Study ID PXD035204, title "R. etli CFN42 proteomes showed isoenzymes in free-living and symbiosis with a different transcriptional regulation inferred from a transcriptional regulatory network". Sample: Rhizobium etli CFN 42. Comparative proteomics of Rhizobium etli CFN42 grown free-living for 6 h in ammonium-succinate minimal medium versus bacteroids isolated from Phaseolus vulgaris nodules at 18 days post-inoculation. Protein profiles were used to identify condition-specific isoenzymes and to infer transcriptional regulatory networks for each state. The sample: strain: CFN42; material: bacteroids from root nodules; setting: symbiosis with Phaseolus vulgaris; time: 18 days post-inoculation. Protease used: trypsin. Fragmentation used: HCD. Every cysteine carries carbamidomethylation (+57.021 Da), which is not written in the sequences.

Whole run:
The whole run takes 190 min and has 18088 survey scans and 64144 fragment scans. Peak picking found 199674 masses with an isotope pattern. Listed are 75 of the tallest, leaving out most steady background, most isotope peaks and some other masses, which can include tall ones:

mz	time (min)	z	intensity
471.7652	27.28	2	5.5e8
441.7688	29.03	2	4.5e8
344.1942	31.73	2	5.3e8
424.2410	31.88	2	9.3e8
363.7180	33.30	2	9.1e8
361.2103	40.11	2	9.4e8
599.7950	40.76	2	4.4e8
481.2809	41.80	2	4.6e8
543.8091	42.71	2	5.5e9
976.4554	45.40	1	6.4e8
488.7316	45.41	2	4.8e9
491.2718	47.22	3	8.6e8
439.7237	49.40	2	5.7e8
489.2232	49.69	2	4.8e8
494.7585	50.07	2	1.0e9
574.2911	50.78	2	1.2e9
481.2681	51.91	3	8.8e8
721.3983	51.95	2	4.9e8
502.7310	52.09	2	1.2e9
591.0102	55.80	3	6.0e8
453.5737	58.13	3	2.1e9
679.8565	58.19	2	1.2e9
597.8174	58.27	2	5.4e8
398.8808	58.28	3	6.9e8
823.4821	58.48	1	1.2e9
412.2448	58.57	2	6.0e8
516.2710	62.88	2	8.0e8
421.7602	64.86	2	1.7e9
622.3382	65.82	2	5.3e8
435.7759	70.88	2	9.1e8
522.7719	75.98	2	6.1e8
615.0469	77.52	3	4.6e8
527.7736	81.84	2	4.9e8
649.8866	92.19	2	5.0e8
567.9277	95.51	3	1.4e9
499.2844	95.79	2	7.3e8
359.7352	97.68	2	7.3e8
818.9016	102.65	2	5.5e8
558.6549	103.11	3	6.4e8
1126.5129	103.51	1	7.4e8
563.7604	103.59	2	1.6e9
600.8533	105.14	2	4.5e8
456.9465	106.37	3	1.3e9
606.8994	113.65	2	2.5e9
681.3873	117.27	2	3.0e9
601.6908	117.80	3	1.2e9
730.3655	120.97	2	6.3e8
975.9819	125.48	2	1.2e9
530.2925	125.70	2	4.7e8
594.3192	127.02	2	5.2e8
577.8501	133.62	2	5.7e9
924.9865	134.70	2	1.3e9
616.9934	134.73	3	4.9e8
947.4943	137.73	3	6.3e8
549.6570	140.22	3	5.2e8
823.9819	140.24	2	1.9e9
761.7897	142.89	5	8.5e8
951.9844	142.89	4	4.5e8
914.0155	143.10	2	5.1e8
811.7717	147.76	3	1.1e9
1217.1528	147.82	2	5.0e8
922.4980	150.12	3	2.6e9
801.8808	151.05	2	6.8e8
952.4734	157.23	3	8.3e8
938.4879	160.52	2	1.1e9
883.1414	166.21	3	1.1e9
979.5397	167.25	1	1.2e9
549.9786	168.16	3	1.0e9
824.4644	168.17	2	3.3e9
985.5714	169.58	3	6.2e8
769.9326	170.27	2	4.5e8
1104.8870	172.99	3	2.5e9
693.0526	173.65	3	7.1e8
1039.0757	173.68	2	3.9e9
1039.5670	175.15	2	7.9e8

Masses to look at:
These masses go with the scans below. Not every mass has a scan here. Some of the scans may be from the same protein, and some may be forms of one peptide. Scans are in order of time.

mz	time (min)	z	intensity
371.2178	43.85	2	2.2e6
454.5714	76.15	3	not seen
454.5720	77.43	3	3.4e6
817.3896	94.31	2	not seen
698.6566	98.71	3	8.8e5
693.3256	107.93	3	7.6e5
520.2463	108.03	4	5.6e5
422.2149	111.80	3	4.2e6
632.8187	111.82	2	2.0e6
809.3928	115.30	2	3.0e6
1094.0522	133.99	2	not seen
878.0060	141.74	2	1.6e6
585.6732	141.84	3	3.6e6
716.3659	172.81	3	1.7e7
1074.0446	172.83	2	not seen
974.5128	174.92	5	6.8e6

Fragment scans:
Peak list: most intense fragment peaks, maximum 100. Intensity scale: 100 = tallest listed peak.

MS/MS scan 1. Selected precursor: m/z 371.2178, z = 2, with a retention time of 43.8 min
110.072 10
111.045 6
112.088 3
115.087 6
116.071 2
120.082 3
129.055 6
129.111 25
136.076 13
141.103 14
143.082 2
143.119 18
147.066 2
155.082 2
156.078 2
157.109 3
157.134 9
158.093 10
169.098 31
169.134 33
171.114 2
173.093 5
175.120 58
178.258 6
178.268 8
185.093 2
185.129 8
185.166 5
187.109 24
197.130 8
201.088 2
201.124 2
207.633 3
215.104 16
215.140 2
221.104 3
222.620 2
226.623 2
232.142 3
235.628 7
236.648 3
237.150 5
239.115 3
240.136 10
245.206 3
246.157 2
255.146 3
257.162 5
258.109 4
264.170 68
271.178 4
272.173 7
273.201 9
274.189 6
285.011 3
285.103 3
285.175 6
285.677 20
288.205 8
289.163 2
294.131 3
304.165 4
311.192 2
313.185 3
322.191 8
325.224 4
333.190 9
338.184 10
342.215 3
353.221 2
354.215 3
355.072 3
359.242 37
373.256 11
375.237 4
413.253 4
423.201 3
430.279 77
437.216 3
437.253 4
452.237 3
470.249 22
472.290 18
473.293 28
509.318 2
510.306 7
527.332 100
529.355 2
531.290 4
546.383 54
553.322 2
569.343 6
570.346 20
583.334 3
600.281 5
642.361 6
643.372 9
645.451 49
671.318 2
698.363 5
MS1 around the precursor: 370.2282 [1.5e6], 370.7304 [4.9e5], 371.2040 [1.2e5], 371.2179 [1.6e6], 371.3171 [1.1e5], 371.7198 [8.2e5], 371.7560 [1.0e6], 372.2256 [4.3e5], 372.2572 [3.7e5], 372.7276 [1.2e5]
Likeliest peptide: VDPAAIR (0.99)
Source protein: Probable intracellular PHB depolymerase protein (RHE_CH00017, Q2KE86)
Identified fragments: y(1) 175.120; y(2) 288.205; y(3) 359.242; y(4) 430.279; y(5) 527.332; y(5)(2+) 264.170; y(6) 642.361; b(2) 215.104; y(1)-H2O 157.109; y(1)-NH3 158.093; y(2)-NH3 271.178; y(3)-NH3 342.215; y(4)-NH3 413.253; y(5)-NH3 510.306; a(2) 187.109; PAA internal 240.136; PAAI internal 353.221; Imm-R-NH3 112.088

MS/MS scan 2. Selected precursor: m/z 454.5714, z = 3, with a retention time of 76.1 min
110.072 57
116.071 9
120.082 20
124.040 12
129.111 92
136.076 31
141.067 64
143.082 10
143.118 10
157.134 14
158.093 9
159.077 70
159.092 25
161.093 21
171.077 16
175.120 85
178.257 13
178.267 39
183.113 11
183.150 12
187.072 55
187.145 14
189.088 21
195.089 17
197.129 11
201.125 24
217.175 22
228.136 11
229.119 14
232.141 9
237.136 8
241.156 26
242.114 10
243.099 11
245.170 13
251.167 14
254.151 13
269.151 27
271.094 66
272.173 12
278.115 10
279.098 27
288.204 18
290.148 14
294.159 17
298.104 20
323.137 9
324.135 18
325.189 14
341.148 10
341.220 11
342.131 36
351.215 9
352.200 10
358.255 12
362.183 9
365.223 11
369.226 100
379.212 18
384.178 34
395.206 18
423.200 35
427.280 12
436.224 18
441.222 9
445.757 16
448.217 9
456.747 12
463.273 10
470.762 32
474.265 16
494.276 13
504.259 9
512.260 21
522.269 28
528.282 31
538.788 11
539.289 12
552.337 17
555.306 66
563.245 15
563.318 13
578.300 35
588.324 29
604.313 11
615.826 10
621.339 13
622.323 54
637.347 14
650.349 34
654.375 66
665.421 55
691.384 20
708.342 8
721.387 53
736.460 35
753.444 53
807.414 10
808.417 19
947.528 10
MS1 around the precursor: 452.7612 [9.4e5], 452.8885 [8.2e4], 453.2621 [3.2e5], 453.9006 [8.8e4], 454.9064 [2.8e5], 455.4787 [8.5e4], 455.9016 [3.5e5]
Likeliest peptide: GEVEGHVVWPPR (0.99)
Source protein: dITP/XTP pyrophosphatase (RHE_CH00361, Q2KDA3)
Identified fragments: y(1) 175.120; y(2) 272.173; y(3) 369.226; y(4) 555.306; y(5) 654.375; y(6) 753.444; y(7)(2+) 445.757; y(8) 947.528; y(8)(2+) 474.265; y(9)(2+) 538.788; y(10)(2+) 588.324; b(2) 187.072; b(7) 708.342; y(1)-NH3 158.093; y(3)-H2O 351.215; y(3)-NH3 352.200; y(5)-NH3 637.347; a(2) 159.077; GHV internal 294.159; VEGH internal 423.200; Imm-H 110.072; Imm-W 159.092; y(9)(2+)+i 539.289

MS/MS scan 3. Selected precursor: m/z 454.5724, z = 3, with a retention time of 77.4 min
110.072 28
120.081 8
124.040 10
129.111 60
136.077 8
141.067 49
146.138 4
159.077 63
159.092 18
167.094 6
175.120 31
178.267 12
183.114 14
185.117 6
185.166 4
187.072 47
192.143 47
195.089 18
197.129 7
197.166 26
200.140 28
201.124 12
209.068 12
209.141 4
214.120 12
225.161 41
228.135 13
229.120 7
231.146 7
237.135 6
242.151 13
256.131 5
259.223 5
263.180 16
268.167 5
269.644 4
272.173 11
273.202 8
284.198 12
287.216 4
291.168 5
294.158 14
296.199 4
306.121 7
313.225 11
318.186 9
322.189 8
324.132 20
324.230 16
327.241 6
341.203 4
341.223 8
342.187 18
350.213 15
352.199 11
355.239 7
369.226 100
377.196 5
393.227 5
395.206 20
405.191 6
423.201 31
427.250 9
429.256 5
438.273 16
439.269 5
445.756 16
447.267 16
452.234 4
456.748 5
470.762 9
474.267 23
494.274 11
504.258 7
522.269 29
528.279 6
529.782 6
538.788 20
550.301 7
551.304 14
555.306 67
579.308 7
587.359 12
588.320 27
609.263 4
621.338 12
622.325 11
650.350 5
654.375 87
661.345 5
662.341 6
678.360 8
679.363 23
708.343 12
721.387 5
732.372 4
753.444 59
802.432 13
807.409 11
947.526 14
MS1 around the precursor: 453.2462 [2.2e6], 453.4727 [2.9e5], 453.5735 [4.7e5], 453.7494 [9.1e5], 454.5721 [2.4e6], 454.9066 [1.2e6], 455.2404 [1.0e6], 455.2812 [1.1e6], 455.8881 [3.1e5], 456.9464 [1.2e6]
The same precursor as scan 2. Shared peaks include that scan's y(4), y(5), y(6), y(7)(2+), y(8), y(8)(2+), y(9)(2+) and y(10)(2+).
Likeliest peptide: GEVEGHVVWPPR (0.99)
Source protein: dITP/XTP pyrophosphatase (RHE_CH00361, Q2KDA3)
Identified fragments: y(1) 175.120; y(2) 272.173; y(3) 369.226; y(3)(2+) 185.117; y(4) 555.306; y(5) 654.375; y(6) 753.444; y(7)(2+) 445.756; y(8) 947.526; y(8)(2+) 474.267; y(9)(2+) 538.788; y(10)(2+) 588.320; b(2) 187.072; b(6) 609.263; b(8) 807.409; y(3)-NH3 352.199; y(4)-NH3(2+) 269.644; y(9)-H2O(2+) 529.782; a(2) 159.077; GH-CO internal 167.094; GH internal 195.089; EV-CO internal 201.124; HV-CO internal 209.141; EV internal 229.120; HV internal 237.135; GHV internal 294.158; EGH-H2O internal 306.121; EGH internal 324.132; GHVV internal 393.227; VEGH internal 423.201; Imm-H 110.072; Imm-W 159.092

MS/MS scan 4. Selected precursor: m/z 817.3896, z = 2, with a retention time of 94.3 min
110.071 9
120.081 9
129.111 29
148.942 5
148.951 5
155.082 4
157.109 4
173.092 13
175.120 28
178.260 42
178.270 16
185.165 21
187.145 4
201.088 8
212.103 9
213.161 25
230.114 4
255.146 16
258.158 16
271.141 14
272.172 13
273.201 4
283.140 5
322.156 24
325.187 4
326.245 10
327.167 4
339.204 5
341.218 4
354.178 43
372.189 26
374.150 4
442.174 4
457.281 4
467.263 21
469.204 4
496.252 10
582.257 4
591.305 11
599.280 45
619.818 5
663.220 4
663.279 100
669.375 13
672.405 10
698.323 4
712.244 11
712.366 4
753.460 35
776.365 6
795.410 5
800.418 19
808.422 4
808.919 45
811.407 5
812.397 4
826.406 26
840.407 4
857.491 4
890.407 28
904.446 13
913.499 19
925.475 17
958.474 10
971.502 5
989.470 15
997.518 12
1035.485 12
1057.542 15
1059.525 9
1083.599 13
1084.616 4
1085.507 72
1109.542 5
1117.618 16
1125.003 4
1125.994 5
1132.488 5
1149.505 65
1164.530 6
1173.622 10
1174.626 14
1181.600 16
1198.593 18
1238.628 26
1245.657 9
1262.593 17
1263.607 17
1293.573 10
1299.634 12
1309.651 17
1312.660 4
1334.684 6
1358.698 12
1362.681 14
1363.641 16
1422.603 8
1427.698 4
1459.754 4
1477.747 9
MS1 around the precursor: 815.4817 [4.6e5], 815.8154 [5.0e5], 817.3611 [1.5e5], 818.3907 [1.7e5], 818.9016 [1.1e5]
Likeliest peptide: AAQTICVNIPEDM[Oxidation]R (0.99)
Source protein: Probable intracellular PHB depolymerase protein (RHE_CH00017, Q2KE86)
Identified fragments: y(1) 175.120; y(2) 322.156; y(5) 663.279; y(6) 776.365; y(7) 890.407; y(8) 989.470; y(9) 1149.505; y(10) 1262.593; y(11) 1363.641; b(3) 271.141; b(4) 372.189; b(9) 971.502; y(1)-H2O 157.109; y(2)-CH4SO 258.158; y(5)-CH4SO 599.280; y(6)-CH4SO 712.366; y(7)-CH4SO 826.406; y(8)-CH4SO 925.475; y(9)-CH4SO 1085.507; y(9)-NH3 1132.488; y(10)-CH4SO 1198.593; y(11)-CH4SO 1299.634; y(12)-CH4SO 1427.698; b(4)-H2O 354.178; b(5)-H2O 467.263; b(8)-H2O 840.407; NIP internal 325.187; CVN internal 374.150; y(10)+i 1263.607

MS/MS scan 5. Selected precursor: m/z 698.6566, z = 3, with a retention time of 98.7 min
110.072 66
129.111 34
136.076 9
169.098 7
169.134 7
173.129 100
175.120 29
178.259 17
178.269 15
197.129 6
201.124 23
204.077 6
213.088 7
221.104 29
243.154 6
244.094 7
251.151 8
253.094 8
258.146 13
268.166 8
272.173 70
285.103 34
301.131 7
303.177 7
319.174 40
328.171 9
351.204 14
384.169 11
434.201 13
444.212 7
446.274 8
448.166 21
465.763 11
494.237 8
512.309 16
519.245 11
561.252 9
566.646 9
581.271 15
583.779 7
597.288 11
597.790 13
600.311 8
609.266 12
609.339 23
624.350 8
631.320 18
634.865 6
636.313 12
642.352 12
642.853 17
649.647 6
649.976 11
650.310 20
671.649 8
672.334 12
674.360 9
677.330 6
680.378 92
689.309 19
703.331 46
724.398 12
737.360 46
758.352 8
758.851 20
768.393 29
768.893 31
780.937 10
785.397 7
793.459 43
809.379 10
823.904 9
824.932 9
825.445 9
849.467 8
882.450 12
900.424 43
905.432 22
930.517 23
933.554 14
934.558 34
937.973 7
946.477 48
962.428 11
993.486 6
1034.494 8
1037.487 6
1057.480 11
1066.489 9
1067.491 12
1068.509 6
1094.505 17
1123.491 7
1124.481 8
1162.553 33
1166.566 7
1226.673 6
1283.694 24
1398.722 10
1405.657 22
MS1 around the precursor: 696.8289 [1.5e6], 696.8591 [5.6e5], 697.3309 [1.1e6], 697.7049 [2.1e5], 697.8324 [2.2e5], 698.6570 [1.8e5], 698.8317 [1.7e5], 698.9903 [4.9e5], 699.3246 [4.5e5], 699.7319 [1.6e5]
Likeliest peptide: M[Oxidation]HYLQPDVGHYGVFN[Deamidated]GSR (0.99)
Source protein: Probable intracellular PHB depolymerase protein (RHE_CH00017, Q2KE86)
Identified fragments: y(1) 175.120; y(3) 319.174; y(4) 434.201; y(5) 581.271; y(7) 737.360; y(8) 900.424; y(9) 1037.487; y(9)(2+) 519.245; y(10) 1094.505; y(11)(2+) 597.288; y(13) 1405.657; y(13)(2+) 703.331; y(15)(2+) 823.904; y(16)(2+) 905.432; y(17)(3+) 649.647; b(2) 285.103; b(3) 448.166; b(4) 561.252; b(5) 689.309; b(9) 1057.480; y(14)-H2O(2+) 758.352; y(14)-NH3(2+) 758.851; b(2)-CH4SO 221.104; b(3)-CH4SO 384.169; b(9)-CH4SO 993.486; Imm-H 110.072; Imm-Y 136.076; y(11)(2+)+i 597.790; y(17)(3+)+i 649.976; y(17)(3+)+2i 650.310

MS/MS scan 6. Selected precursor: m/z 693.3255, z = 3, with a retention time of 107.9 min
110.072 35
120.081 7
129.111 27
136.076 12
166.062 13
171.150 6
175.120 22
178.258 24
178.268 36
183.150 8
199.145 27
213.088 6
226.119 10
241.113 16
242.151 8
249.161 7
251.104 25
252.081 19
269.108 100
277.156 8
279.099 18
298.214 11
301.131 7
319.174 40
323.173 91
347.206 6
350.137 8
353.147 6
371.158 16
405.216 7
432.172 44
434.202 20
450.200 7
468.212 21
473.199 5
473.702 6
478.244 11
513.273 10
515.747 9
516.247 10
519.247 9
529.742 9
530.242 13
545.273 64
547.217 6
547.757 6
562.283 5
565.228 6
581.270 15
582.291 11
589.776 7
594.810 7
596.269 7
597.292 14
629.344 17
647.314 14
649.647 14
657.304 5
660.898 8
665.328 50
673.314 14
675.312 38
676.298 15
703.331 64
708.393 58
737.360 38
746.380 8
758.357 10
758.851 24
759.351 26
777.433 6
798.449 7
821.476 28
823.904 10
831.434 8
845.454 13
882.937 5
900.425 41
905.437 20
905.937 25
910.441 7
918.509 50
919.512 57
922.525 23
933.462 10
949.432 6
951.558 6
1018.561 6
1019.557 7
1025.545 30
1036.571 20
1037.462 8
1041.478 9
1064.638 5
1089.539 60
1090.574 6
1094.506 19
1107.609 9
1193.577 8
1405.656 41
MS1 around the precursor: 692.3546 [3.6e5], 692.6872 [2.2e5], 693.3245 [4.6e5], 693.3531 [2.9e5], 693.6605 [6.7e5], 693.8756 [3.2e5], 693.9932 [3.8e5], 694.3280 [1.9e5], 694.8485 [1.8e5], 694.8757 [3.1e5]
Compared with scan 5, the neutral mass is about 15.99 Da lighter. Shared peaks include that scan's y(9)(2+), y(10), y(11)(2+), y(13), y(13)(2+), y(15)(2+), y(16)(2+) and y(17)(3+). Moved by the same mass: scan 5's b(2) to 269.108, b(3) to 432.172, b(5) to 673.314, b(9) to 1041.478.
Likeliest peptide: MHYLQPDVGHYGVFN[Deamidated]GSR (0.99)
Source protein: Probable intracellular PHB depolymerase protein (RHE_CH00017, Q2KE86)
Identified fragments: y(1) 175.120; y(3) 319.174; y(4) 434.202; y(5) 581.270; y(7) 737.360; y(8) 900.425; y(9)(2+) 519.247; y(10) 1094.506; y(10)(2+) 547.757; y(11) 1193.577; y(11)(2+) 597.292; y(13) 1405.656; y(13)(2+) 703.331; y(15)(2+) 823.904; y(16)(2+) 905.437; y(17)(3+) 649.647; b(2) 269.108; b(3) 432.172; b(5) 673.314; b(9) 1041.478; b(10)(2+) 589.776; y(14)-H2O(2+) 758.357; y(14)-NH3(2+) 758.851; a(2) 241.113; YLQ internal 405.216; Imm-H 110.072; Imm-F 120.081; Imm-Y 136.076; y(14)-NH3(2+)+i 759.351; y(16)(2+)+i 905.937

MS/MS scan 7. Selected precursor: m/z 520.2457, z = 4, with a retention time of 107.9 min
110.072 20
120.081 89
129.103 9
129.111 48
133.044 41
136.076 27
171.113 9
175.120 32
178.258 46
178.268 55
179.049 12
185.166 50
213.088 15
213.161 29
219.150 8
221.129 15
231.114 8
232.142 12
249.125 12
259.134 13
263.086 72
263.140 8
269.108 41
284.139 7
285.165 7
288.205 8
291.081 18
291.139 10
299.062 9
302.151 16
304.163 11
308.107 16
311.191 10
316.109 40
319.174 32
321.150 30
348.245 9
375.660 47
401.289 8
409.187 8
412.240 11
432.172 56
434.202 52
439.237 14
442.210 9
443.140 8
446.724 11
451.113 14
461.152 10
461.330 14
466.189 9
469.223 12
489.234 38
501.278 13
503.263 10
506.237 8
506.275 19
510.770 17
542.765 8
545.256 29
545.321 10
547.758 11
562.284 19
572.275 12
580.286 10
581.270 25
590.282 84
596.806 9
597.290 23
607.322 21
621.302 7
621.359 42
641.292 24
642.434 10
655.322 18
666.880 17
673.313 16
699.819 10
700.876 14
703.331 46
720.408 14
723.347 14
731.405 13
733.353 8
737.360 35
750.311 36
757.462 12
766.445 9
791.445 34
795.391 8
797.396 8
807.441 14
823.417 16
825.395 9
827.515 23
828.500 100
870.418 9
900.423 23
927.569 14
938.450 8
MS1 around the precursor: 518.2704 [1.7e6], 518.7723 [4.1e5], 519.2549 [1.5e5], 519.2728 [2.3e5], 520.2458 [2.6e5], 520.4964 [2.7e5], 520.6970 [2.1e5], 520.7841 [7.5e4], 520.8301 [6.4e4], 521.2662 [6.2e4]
Same neutral mass as scan 6, at another charge and at about the same time. The peaks in common include scan 6's y(3), y(4), y(5), y(7), y(8), y(10)(2+), y(11)(2+) and y(13)(2+).
Likeliest peptide: MHYLQPDVGHYGVFN[Deamidated]GSR (0.99)
Source protein: Probable intracellular PHB depolymerase protein (RHE_CH00017, Q2KE86)
Identified fragments: y(1) 175.120; y(3) 319.174; y(4) 434.202; y(5) 581.270; y(5)(2+) 291.139; y(7) 737.360; y(8) 900.423; y(10)(2+) 547.758; y(11)(2+) 597.290; y(13)(2+) 703.331; y(13)(3+) 469.223; b(2) 269.108; b(3) 432.172; b(4) 545.256; b(5) 673.313; b(12)(2+) 699.819; DVGH internal 409.187; PDVGH internal 506.237; Imm-H 110.072; Imm-F 120.081; Imm-Y 136.076

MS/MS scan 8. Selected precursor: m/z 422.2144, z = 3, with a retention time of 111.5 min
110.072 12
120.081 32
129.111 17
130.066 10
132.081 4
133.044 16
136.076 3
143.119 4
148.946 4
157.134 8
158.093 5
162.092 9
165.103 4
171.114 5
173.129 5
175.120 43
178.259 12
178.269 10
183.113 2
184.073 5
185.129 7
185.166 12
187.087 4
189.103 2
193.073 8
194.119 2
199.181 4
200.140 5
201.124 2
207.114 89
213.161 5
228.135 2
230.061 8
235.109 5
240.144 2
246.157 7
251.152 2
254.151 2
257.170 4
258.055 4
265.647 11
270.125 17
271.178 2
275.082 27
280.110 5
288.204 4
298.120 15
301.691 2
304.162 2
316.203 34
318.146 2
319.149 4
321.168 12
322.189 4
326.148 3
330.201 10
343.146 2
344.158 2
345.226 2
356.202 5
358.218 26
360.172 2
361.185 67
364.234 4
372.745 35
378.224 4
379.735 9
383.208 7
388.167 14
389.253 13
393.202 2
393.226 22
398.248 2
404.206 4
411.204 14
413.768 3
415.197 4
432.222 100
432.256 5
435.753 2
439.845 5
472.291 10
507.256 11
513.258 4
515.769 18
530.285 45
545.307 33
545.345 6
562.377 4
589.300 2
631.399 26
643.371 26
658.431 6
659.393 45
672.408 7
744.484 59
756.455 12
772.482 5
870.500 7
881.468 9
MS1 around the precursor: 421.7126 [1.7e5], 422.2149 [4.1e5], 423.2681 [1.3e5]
Likeliest peptide: SFCNLLHFAR (0.99)
Source protein: Probable intracellular PHB depolymerase protein (RHE_CH00017, Q2KE86)
Identified fragments: y(1) 175.120; y(2) 246.157; y(3) 393.226; y(4) 530.285; y(4)(2+) 265.647; y(5) 643.371; y(5)(2+) 322.189; y(6) 756.455; y(7) 870.500; y(7)(2+) 435.753; y(8)(2+) 515.769; y(9)(2+) 589.300; y(9)(3+) 393.202; b(2) 235.109; y(1)-NH3 158.093; y(4)-NH3 513.258; y(8)-NH3(2+) 507.256; a(2) 207.114; LLH internal 364.234; CNL internal 388.167; Imm-H 110.072; Imm-F 120.081; Imm-C(cam) 133.044

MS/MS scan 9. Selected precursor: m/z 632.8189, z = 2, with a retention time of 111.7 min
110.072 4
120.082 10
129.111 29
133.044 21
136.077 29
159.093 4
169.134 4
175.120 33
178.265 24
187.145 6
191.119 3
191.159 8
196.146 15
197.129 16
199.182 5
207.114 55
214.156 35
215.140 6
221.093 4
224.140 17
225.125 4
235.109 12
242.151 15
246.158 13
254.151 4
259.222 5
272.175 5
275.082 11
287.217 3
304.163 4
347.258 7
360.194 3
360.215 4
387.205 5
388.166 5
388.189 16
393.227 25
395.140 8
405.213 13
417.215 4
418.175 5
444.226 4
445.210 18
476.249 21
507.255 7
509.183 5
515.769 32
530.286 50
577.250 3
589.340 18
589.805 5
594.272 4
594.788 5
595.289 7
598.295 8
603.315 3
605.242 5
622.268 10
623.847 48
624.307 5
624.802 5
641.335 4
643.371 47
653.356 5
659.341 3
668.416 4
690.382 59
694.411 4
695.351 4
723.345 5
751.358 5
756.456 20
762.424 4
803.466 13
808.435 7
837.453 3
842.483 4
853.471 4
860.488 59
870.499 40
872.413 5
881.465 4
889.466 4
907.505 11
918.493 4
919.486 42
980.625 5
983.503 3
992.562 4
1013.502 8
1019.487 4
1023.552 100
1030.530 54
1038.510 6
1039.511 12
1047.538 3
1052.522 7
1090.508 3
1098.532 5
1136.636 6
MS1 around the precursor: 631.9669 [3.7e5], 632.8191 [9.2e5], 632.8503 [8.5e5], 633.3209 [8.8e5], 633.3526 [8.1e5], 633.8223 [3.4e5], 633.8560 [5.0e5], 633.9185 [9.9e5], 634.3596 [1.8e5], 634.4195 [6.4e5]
The same neutral mass as scan 8, in a different charge state and at about the same time. Shared peaks include scan 8's y(1), y(2), y(3), y(4), y(5), y(6), y(7) and y(8)(2+).
Likeliest peptide: SFCNLLHFAR (0.99)
Source protein: Probable intracellular PHB depolymerase protein (RHE_CH00017, Q2KE86)
Identified fragments: y(1) 175.120; y(2) 246.158; y(3) 393.227; y(4) 530.286; y(5) 643.371; y(6) 756.456; y(7) 870.499; y(8) 1030.530; y(8)(2+) 515.769; b(2) 235.109; b(3) 395.140; b(4) 509.183; b(5) 622.268; b(7) 872.413; b(8) 1019.487; y(7)-NH3 853.471; y(8)-NH3 1013.502; y(8)-NH3(2+) 507.255; b(5)-NH3 605.242; a(2) 207.114; a(5) 594.272; parent-NH3(2+) 624.307; CNL internal 388.166; Imm-H 110.072; Imm-F 120.082; Imm-C(cam) 133.044
Likely interfering peptide: QLYGLTIATER, 2+, precursor 632.85. Ions: b(2) 242.151; y(2) 304.163; b(3) 405.213; y(4) 476.249; y(6) 690.382; y(7) 803.466; b(8) 860.488; y(9) 1023.552; y(10) 1136.636

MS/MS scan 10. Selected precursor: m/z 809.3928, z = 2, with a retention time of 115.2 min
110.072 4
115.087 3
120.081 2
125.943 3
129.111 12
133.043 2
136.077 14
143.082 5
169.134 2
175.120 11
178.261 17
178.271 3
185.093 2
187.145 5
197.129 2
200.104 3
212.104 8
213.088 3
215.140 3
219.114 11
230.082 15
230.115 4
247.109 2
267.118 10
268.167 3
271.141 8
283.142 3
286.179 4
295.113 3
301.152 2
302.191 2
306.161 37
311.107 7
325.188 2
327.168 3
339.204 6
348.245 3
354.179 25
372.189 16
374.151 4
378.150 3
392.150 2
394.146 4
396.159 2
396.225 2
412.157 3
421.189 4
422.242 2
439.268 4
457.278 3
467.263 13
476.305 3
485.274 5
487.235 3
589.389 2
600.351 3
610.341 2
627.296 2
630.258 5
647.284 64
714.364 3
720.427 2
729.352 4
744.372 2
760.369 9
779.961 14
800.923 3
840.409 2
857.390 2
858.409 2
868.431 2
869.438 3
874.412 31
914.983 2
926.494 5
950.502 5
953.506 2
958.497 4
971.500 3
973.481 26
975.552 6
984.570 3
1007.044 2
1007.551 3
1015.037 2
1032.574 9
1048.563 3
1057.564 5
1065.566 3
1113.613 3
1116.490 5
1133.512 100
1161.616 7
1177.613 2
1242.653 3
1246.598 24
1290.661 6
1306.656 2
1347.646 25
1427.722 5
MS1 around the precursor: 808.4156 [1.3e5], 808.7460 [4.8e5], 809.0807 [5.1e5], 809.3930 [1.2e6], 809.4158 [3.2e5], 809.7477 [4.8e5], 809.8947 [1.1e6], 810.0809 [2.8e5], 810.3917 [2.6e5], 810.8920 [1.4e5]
Compared with scan 4, the neutral mass is about 15.99 Da lighter. The peaks in common include that scan's b(3), b(4), b(9) and y(1). Moved by the same mass: that scan's y(2) to 306.161, y(5) to 647.284, y(6) to 760.369, y(7) to 874.412, y(8) to 973.481.
Likeliest peptide: AAQTICVNIPEDMR (0.99)
Source protein: Probable intracellular PHB depolymerase protein (RHE_CH00017, Q2KE86)
Identified fragments: y(1) 175.120; y(2) 306.161; y(3) 421.189; y(5) 647.284; y(6) 760.369; y(7) 874.412; y(8) 973.481; y(9) 1133.512; y(10) 1246.598; y(11) 1347.646; b(2) 143.082; b(3) 271.141; b(4) 372.189; b(5) 485.274; b(7) 744.372; b(9) 971.500; y(5)-NH3 630.258; y(7)-NH3 857.390; y(9)-NH3 1116.490; y(12)-H2O(2+) 729.352; b(4)-H2O 354.179; b(5)-H2O 467.263; b(6)-H2O 627.296; b(8)-H2O 840.409; a(2) 115.087; a(5) 457.278; TI-CO internal 187.145; TI-H2O internal 197.129; AQ internal 200.104; QT-H2O internal 212.104; TI internal 215.140; QT internal 230.115; AQT-H2O internal 283.142; AQT internal 301.152; NIP internal 325.188; CVN internal 374.151; ICVN internal 487.235; Imm-C(cam) 133.043

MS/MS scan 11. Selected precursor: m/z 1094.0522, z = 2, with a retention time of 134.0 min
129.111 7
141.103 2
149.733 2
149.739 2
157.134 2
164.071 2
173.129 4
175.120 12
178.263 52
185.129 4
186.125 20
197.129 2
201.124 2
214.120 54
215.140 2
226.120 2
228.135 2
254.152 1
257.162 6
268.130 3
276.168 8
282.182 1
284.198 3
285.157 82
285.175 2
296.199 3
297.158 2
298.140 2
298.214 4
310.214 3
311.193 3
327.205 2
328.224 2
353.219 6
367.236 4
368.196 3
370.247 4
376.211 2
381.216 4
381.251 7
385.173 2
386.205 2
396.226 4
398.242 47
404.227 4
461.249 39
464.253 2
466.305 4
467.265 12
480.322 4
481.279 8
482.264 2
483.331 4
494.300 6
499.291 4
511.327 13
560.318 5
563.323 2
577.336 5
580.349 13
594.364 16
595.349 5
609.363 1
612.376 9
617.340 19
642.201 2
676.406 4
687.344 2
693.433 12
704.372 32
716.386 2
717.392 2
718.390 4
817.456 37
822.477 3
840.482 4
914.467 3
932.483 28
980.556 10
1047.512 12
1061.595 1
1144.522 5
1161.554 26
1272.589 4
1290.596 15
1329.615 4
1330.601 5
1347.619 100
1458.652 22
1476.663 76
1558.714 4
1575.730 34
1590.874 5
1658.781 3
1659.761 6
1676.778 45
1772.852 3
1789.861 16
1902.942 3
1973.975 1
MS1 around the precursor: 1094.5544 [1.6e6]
Likeliest peptide: NVALLTVEGENDDISGVGQTR (0.99)
Source protein: Probable intracellular PHB depolymerase protein (RHE_CH00017, Q2KE86)
Identified fragments: y(1) 175.120; y(2) 276.168; y(3) 404.227; y(4) 461.249; y(5) 560.318; y(6) 617.340; y(7) 704.372; y(8) 817.456; y(9) 932.483; y(10) 1047.512; y(11) 1161.554; y(12) 1290.596; y(13) 1347.619; y(14) 1476.663; y(15) 1575.730; y(16) 1676.778; y(17) 1789.861; y(18) 1902.942; y(19) 1973.975; b(2) 214.120; b(3) 285.157; b(4) 398.242; b(5) 511.327; b(6) 612.376; b(8) 840.482; y(7)-NH3 687.344; y(9)-H2O 914.467; y(11)-NH3 1144.522; y(12)-H2O 1272.589; y(13)-H2O 1329.615; y(13)-NH3 1330.601; y(14)-H2O 1458.652; y(15)-NH3 1558.714; y(16)-H2O 1658.781; y(16)-NH3 1659.761; y(17)-NH3 1772.852; b(3)-NH3 268.130; b(4)-NH3 381.216; b(5)-NH3 494.300; b(6)-H2O 594.364; b(6)-NH3 595.349; b(7)-H2O 693.433; b(8)-H2O 822.477; a(2) 186.125; a(3) 257.162; a(4) 370.247; a(5) 483.331; AL-CO internal 157.134; TV-CO internal 173.129; AL internal 185.129; LT-H2O internal 197.129; TV internal 201.124; LT internal 215.140; VAL internal 284.198; ALL internal 298.214; LLT-H2O internal 310.214; LLT internal 328.224; VGQT internal 386.205

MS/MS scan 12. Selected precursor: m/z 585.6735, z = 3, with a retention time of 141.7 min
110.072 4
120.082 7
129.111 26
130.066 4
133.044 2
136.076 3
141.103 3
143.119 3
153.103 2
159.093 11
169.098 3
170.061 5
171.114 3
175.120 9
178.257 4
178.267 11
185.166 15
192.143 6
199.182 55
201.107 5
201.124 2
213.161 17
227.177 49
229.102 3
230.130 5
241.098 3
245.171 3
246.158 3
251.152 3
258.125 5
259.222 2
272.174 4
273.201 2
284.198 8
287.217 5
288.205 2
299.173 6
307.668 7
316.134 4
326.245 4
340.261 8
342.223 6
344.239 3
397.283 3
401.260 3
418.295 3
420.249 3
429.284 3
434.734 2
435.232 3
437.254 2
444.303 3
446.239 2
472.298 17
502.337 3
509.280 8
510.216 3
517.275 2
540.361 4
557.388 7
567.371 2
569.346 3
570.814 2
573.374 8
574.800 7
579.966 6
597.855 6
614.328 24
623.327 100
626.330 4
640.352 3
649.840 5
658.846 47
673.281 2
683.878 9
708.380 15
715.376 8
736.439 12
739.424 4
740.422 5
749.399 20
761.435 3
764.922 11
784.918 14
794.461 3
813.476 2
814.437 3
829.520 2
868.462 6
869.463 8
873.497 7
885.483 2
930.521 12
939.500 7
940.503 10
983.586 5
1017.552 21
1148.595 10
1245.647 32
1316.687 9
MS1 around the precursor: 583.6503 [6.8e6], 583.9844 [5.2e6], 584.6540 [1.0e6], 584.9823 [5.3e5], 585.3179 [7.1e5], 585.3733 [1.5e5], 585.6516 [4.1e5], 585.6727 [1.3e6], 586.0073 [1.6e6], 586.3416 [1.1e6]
Likeliest peptide: ILIVAPMSGHYATLLR (0.99)
Source protein: Probable intracellular PHB depolymerase protein (RHE_CH00017, Q2KE86)
Identified fragments: y(1) 175.120; y(2) 288.205; y(4) 502.337; y(5) 573.374; y(6) 736.439; y(7) 873.497; y(7)(2+) 437.254; y(8) 930.521; y(9) 1017.552; y(9)(2+) 509.280; y(10) 1148.595; y(10)(2+) 574.800; y(11) 1245.647; y(11)(2+) 623.327; y(12) 1316.687; y(12)(2+) 658.846; y(13)(2+) 708.380; y(14)(2+) 764.922; b(2) 227.177; b(3) 340.261; y(11)-H2O(2+) 614.328; y(12)-H2O(2+) 649.840; a(2) 199.182; AP-CO internal 141.103; VA-CO internal 143.119; AP internal 169.098; VA internal 171.114; IV-CO internal 185.166; PM-CO internal 201.107; IV internal 213.161; PM internal 229.102; IVA internal 284.198; PMS internal 316.134; LIV internal 326.245; LIVA internal 397.283; PMSGH internal 510.216; PMSGHY internal 673.281; Imm-H 110.072; Imm-Y 136.076

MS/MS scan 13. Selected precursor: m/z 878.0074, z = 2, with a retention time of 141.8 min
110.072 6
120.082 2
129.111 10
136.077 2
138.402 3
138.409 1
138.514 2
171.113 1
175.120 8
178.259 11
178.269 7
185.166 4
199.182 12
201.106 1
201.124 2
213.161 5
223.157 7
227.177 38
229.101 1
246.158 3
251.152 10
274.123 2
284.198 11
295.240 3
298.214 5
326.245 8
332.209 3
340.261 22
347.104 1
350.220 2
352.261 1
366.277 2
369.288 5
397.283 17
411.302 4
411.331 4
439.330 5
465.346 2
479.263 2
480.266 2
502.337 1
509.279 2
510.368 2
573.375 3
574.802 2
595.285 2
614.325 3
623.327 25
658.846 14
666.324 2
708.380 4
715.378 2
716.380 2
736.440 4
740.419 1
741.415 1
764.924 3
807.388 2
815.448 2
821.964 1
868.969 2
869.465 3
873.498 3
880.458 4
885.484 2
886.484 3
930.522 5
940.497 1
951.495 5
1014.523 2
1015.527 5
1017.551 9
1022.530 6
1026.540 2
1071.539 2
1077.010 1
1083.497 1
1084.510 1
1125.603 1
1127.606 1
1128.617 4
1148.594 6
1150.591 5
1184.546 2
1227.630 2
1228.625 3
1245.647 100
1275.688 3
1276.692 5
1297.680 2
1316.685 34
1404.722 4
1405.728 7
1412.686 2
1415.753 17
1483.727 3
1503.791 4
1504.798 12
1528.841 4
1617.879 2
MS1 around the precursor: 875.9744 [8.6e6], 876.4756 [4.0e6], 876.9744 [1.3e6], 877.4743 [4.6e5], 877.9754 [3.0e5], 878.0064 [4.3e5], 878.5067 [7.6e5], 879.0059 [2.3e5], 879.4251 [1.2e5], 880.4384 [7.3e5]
The same neutral mass as scan 12, in a different charge state and at about the same time. Shared peaks include scan 12's y(10), y(10)(2+), y(11), y(11)(2+), y(12), y(12)(2+), y(13)(2+) and y(14)(2+).
Likeliest peptide: ILIVAPMSGHYATLLR (0.99)
Source protein: Probable intracellular PHB depolymerase protein (RHE_CH00017, Q2KE86)
Identified fragments: y(1) 175.120; y(4) 502.337; y(5) 573.375; y(6) 736.440; y(7) 873.498; y(8) 930.522; y(9) 1017.551; y(9)(2+) 509.279; y(10) 1148.594; y(10)(2+) 574.802; y(11) 1245.647; y(11)(2+) 623.327; y(12) 1316.685; y(12)(2+) 658.846; y(13) 1415.753; y(13)(2+) 708.380; y(14) 1528.841; y(14)(2+) 764.924; b(2) 227.177; b(3) 340.261; b(4) 439.330; b(5) 510.368; y(11)-H2O 1227.630; y(11)-NH3 1228.625; y(11)-H2O(2+) 614.325; a(2) 199.182; VA internal 171.113; IV-CO internal 185.166; PM-CO internal 201.106; IV internal 213.161; PM internal 229.101; IVA internal 284.198; LIV internal 326.245; LIVA internal 397.283; Imm-H 110.072; Imm-Y 136.077

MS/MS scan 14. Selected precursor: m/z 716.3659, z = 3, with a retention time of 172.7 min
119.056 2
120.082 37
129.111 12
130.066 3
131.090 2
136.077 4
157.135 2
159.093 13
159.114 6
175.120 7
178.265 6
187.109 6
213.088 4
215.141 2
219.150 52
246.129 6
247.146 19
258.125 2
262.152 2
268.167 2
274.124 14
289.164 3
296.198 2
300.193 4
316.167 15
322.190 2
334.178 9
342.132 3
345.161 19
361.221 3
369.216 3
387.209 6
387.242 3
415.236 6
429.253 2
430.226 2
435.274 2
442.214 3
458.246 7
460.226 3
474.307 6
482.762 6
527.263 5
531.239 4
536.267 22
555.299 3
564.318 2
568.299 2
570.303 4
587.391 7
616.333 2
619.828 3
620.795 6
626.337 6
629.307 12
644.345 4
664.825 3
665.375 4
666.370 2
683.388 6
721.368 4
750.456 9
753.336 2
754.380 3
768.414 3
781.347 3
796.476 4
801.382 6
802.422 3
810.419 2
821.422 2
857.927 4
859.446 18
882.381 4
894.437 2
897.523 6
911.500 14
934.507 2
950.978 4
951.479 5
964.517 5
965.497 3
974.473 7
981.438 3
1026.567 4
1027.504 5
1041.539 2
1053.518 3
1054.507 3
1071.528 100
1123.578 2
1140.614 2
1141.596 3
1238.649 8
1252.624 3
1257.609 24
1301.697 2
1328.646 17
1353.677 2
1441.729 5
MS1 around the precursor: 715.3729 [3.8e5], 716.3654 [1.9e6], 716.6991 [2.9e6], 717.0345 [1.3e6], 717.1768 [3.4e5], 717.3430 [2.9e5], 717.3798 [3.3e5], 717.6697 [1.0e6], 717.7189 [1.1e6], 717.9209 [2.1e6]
Likeliest peptide: FVSVLCLAWPDGHTELFR (0.99)
Source protein: dITP/XTP pyrophosphatase (RHE_CH00361, Q2KDA3)
Identified fragments: y(1) 175.120; y(2) 322.190; y(3) 435.274; y(4) 564.318; y(6) 802.422; y(7) 859.446; y(7)(2+) 430.226; y(8) 974.473; y(9) 1071.528; y(9)(2+) 536.267; y(10) 1257.609; y(10)(2+) 629.307; y(11) 1328.646; y(11)(2+) 664.825; y(12) 1441.729; y(12)(2+) 721.368; y(13)(2+) 801.382; y(14)(2+) 857.927; y(16)(2+) 950.978; b(2) 247.146; b(3) 334.178; y(9)-H2O 1053.518; y(9)-NH3 1054.507; y(9)-H2O(2+) 527.263; y(10)-NH3(2+) 620.795; b(3)-H2O 316.167; b(4)-H2O 415.236; a(2) 219.150; VS-CO internal 159.114; VS internal 187.109; PD internal 213.088; LC-CO internal 246.129; AW internal 258.125; LC internal 274.124; SVL internal 300.193; CLA internal 345.161; LCL internal 387.209; LCLA internal 458.246; SVLC internal 460.226; CLAW internal 531.239; Imm-F 120.082; Imm-W 159.093; y(16)(2+)+i 951.479

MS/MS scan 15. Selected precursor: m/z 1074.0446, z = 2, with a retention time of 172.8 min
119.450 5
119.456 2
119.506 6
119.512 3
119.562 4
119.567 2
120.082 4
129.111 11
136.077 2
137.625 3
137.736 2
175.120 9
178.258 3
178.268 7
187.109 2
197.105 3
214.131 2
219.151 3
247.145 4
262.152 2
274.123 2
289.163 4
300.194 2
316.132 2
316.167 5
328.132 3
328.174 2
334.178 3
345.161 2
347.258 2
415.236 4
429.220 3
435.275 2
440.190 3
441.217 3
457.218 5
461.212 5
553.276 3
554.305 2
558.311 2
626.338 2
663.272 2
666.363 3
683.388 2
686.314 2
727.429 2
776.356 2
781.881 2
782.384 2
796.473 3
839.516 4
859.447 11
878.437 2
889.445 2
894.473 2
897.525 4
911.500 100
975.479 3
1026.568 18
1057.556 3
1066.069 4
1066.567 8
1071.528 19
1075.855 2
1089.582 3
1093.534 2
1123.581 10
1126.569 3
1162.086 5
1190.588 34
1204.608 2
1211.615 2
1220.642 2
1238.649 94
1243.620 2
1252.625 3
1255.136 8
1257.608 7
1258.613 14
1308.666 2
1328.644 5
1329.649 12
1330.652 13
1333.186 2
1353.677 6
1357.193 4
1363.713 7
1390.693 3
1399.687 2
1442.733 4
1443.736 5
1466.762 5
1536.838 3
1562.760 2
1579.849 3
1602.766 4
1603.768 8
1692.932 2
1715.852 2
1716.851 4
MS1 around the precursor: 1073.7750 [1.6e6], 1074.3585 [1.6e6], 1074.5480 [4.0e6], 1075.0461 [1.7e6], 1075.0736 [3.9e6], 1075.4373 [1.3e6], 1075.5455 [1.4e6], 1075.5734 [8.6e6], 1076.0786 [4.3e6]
Same neutral mass as scan 14, in a different charge state and at about the same time. The peaks in common include that scan's b(2), b(3), y(1), y(3), y(7), y(9), y(10) and y(11).
Likeliest peptide: FVSVLCLAWPDGHTELFR (0.90)
Source protein: dITP/XTP pyrophosphatase (RHE_CH00361, Q2KDA3)
Identified fragments: y(1) 175.120; y(3) 435.275; y(7) 859.447; y(9) 1071.528; y(10) 1257.608; y(11) 1328.644; b(2) 247.145; b(3) 334.178; b(3)-H2O 316.167; b(4)-H2O 415.236; a(2) 219.151; Imm-F 120.082

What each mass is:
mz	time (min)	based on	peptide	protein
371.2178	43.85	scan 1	VDPAAIR	Probable intracellular PHB depolymerase protein (Q2KE86)
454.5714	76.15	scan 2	GEVEGHVVWPPR	dITP/XTP pyrophosphatase (Q2KDA3)
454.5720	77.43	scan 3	GEVEGHVVWPPR	dITP/XTP pyrophosphatase (Q2KDA3)
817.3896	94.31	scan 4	AAQTICVNIPEDM[Oxidation]R	Probable intracellular PHB depolymerase protein (Q2KE86)
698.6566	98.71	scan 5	M[Oxidation]HYLQPDVGHYGVFN[Deamidated]GSR	Probable intracellular PHB depolymerase protein (Q2KE86)
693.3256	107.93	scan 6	MHYLQPDVGHYGVFN[Deamidated]GSR	Probable intracellular PHB depolymerase protein (Q2KE86)
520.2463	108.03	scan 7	MHYLQPDVGHYGVFN[Deamidated]GSR	Probable intracellular PHB depolymerase protein (Q2KE86)
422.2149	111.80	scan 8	SFCNLLHFAR	Probable intracellular PHB depolymerase protein (Q2KE86)
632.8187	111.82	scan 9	SFCNLLHFAR	Probable intracellular PHB depolymerase protein (Q2KE86)
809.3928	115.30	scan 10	AAQTICVNIPEDMR	Probable intracellular PHB depolymerase protein (Q2KE86)
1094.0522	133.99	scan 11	NVALLTVEGENDDISGVGQTR	Probable intracellular PHB depolymerase protein (Q2KE86)
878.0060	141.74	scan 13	ILIVAPMSGHYATLLR	Probable intracellular PHB depolymerase protein (Q2KE86)
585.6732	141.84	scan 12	ILIVAPMSGHYATLLR	Probable intracellular PHB depolymerase protein (Q2KE86)
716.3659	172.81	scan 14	FVSVLCLAWPDGHTELFR	dITP/XTP pyrophosphatase (Q2KDA3)
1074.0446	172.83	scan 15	FVSVLCLAWPDGHTELFR	dITP/XTP pyrophosphatase (Q2KDA3)
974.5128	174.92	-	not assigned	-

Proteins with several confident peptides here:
- Scans 1, 4, 5, 6, 7, 8, 9, 10, 11, 12 and 13: 6 peptides of Probable intracellular PHB depolymerase protein (RHE_CH00017, Q2KE86). These scans cover residues 85-94, 106-121 and 331-390 of its 425 residues.
- Scans 2, 3, 14 and 15: 2 peptides of dITP/XTP pyrophosphatase (RHE_CH00361, Q2KDA3). These scans cover residues 129-158 of its 214 residues.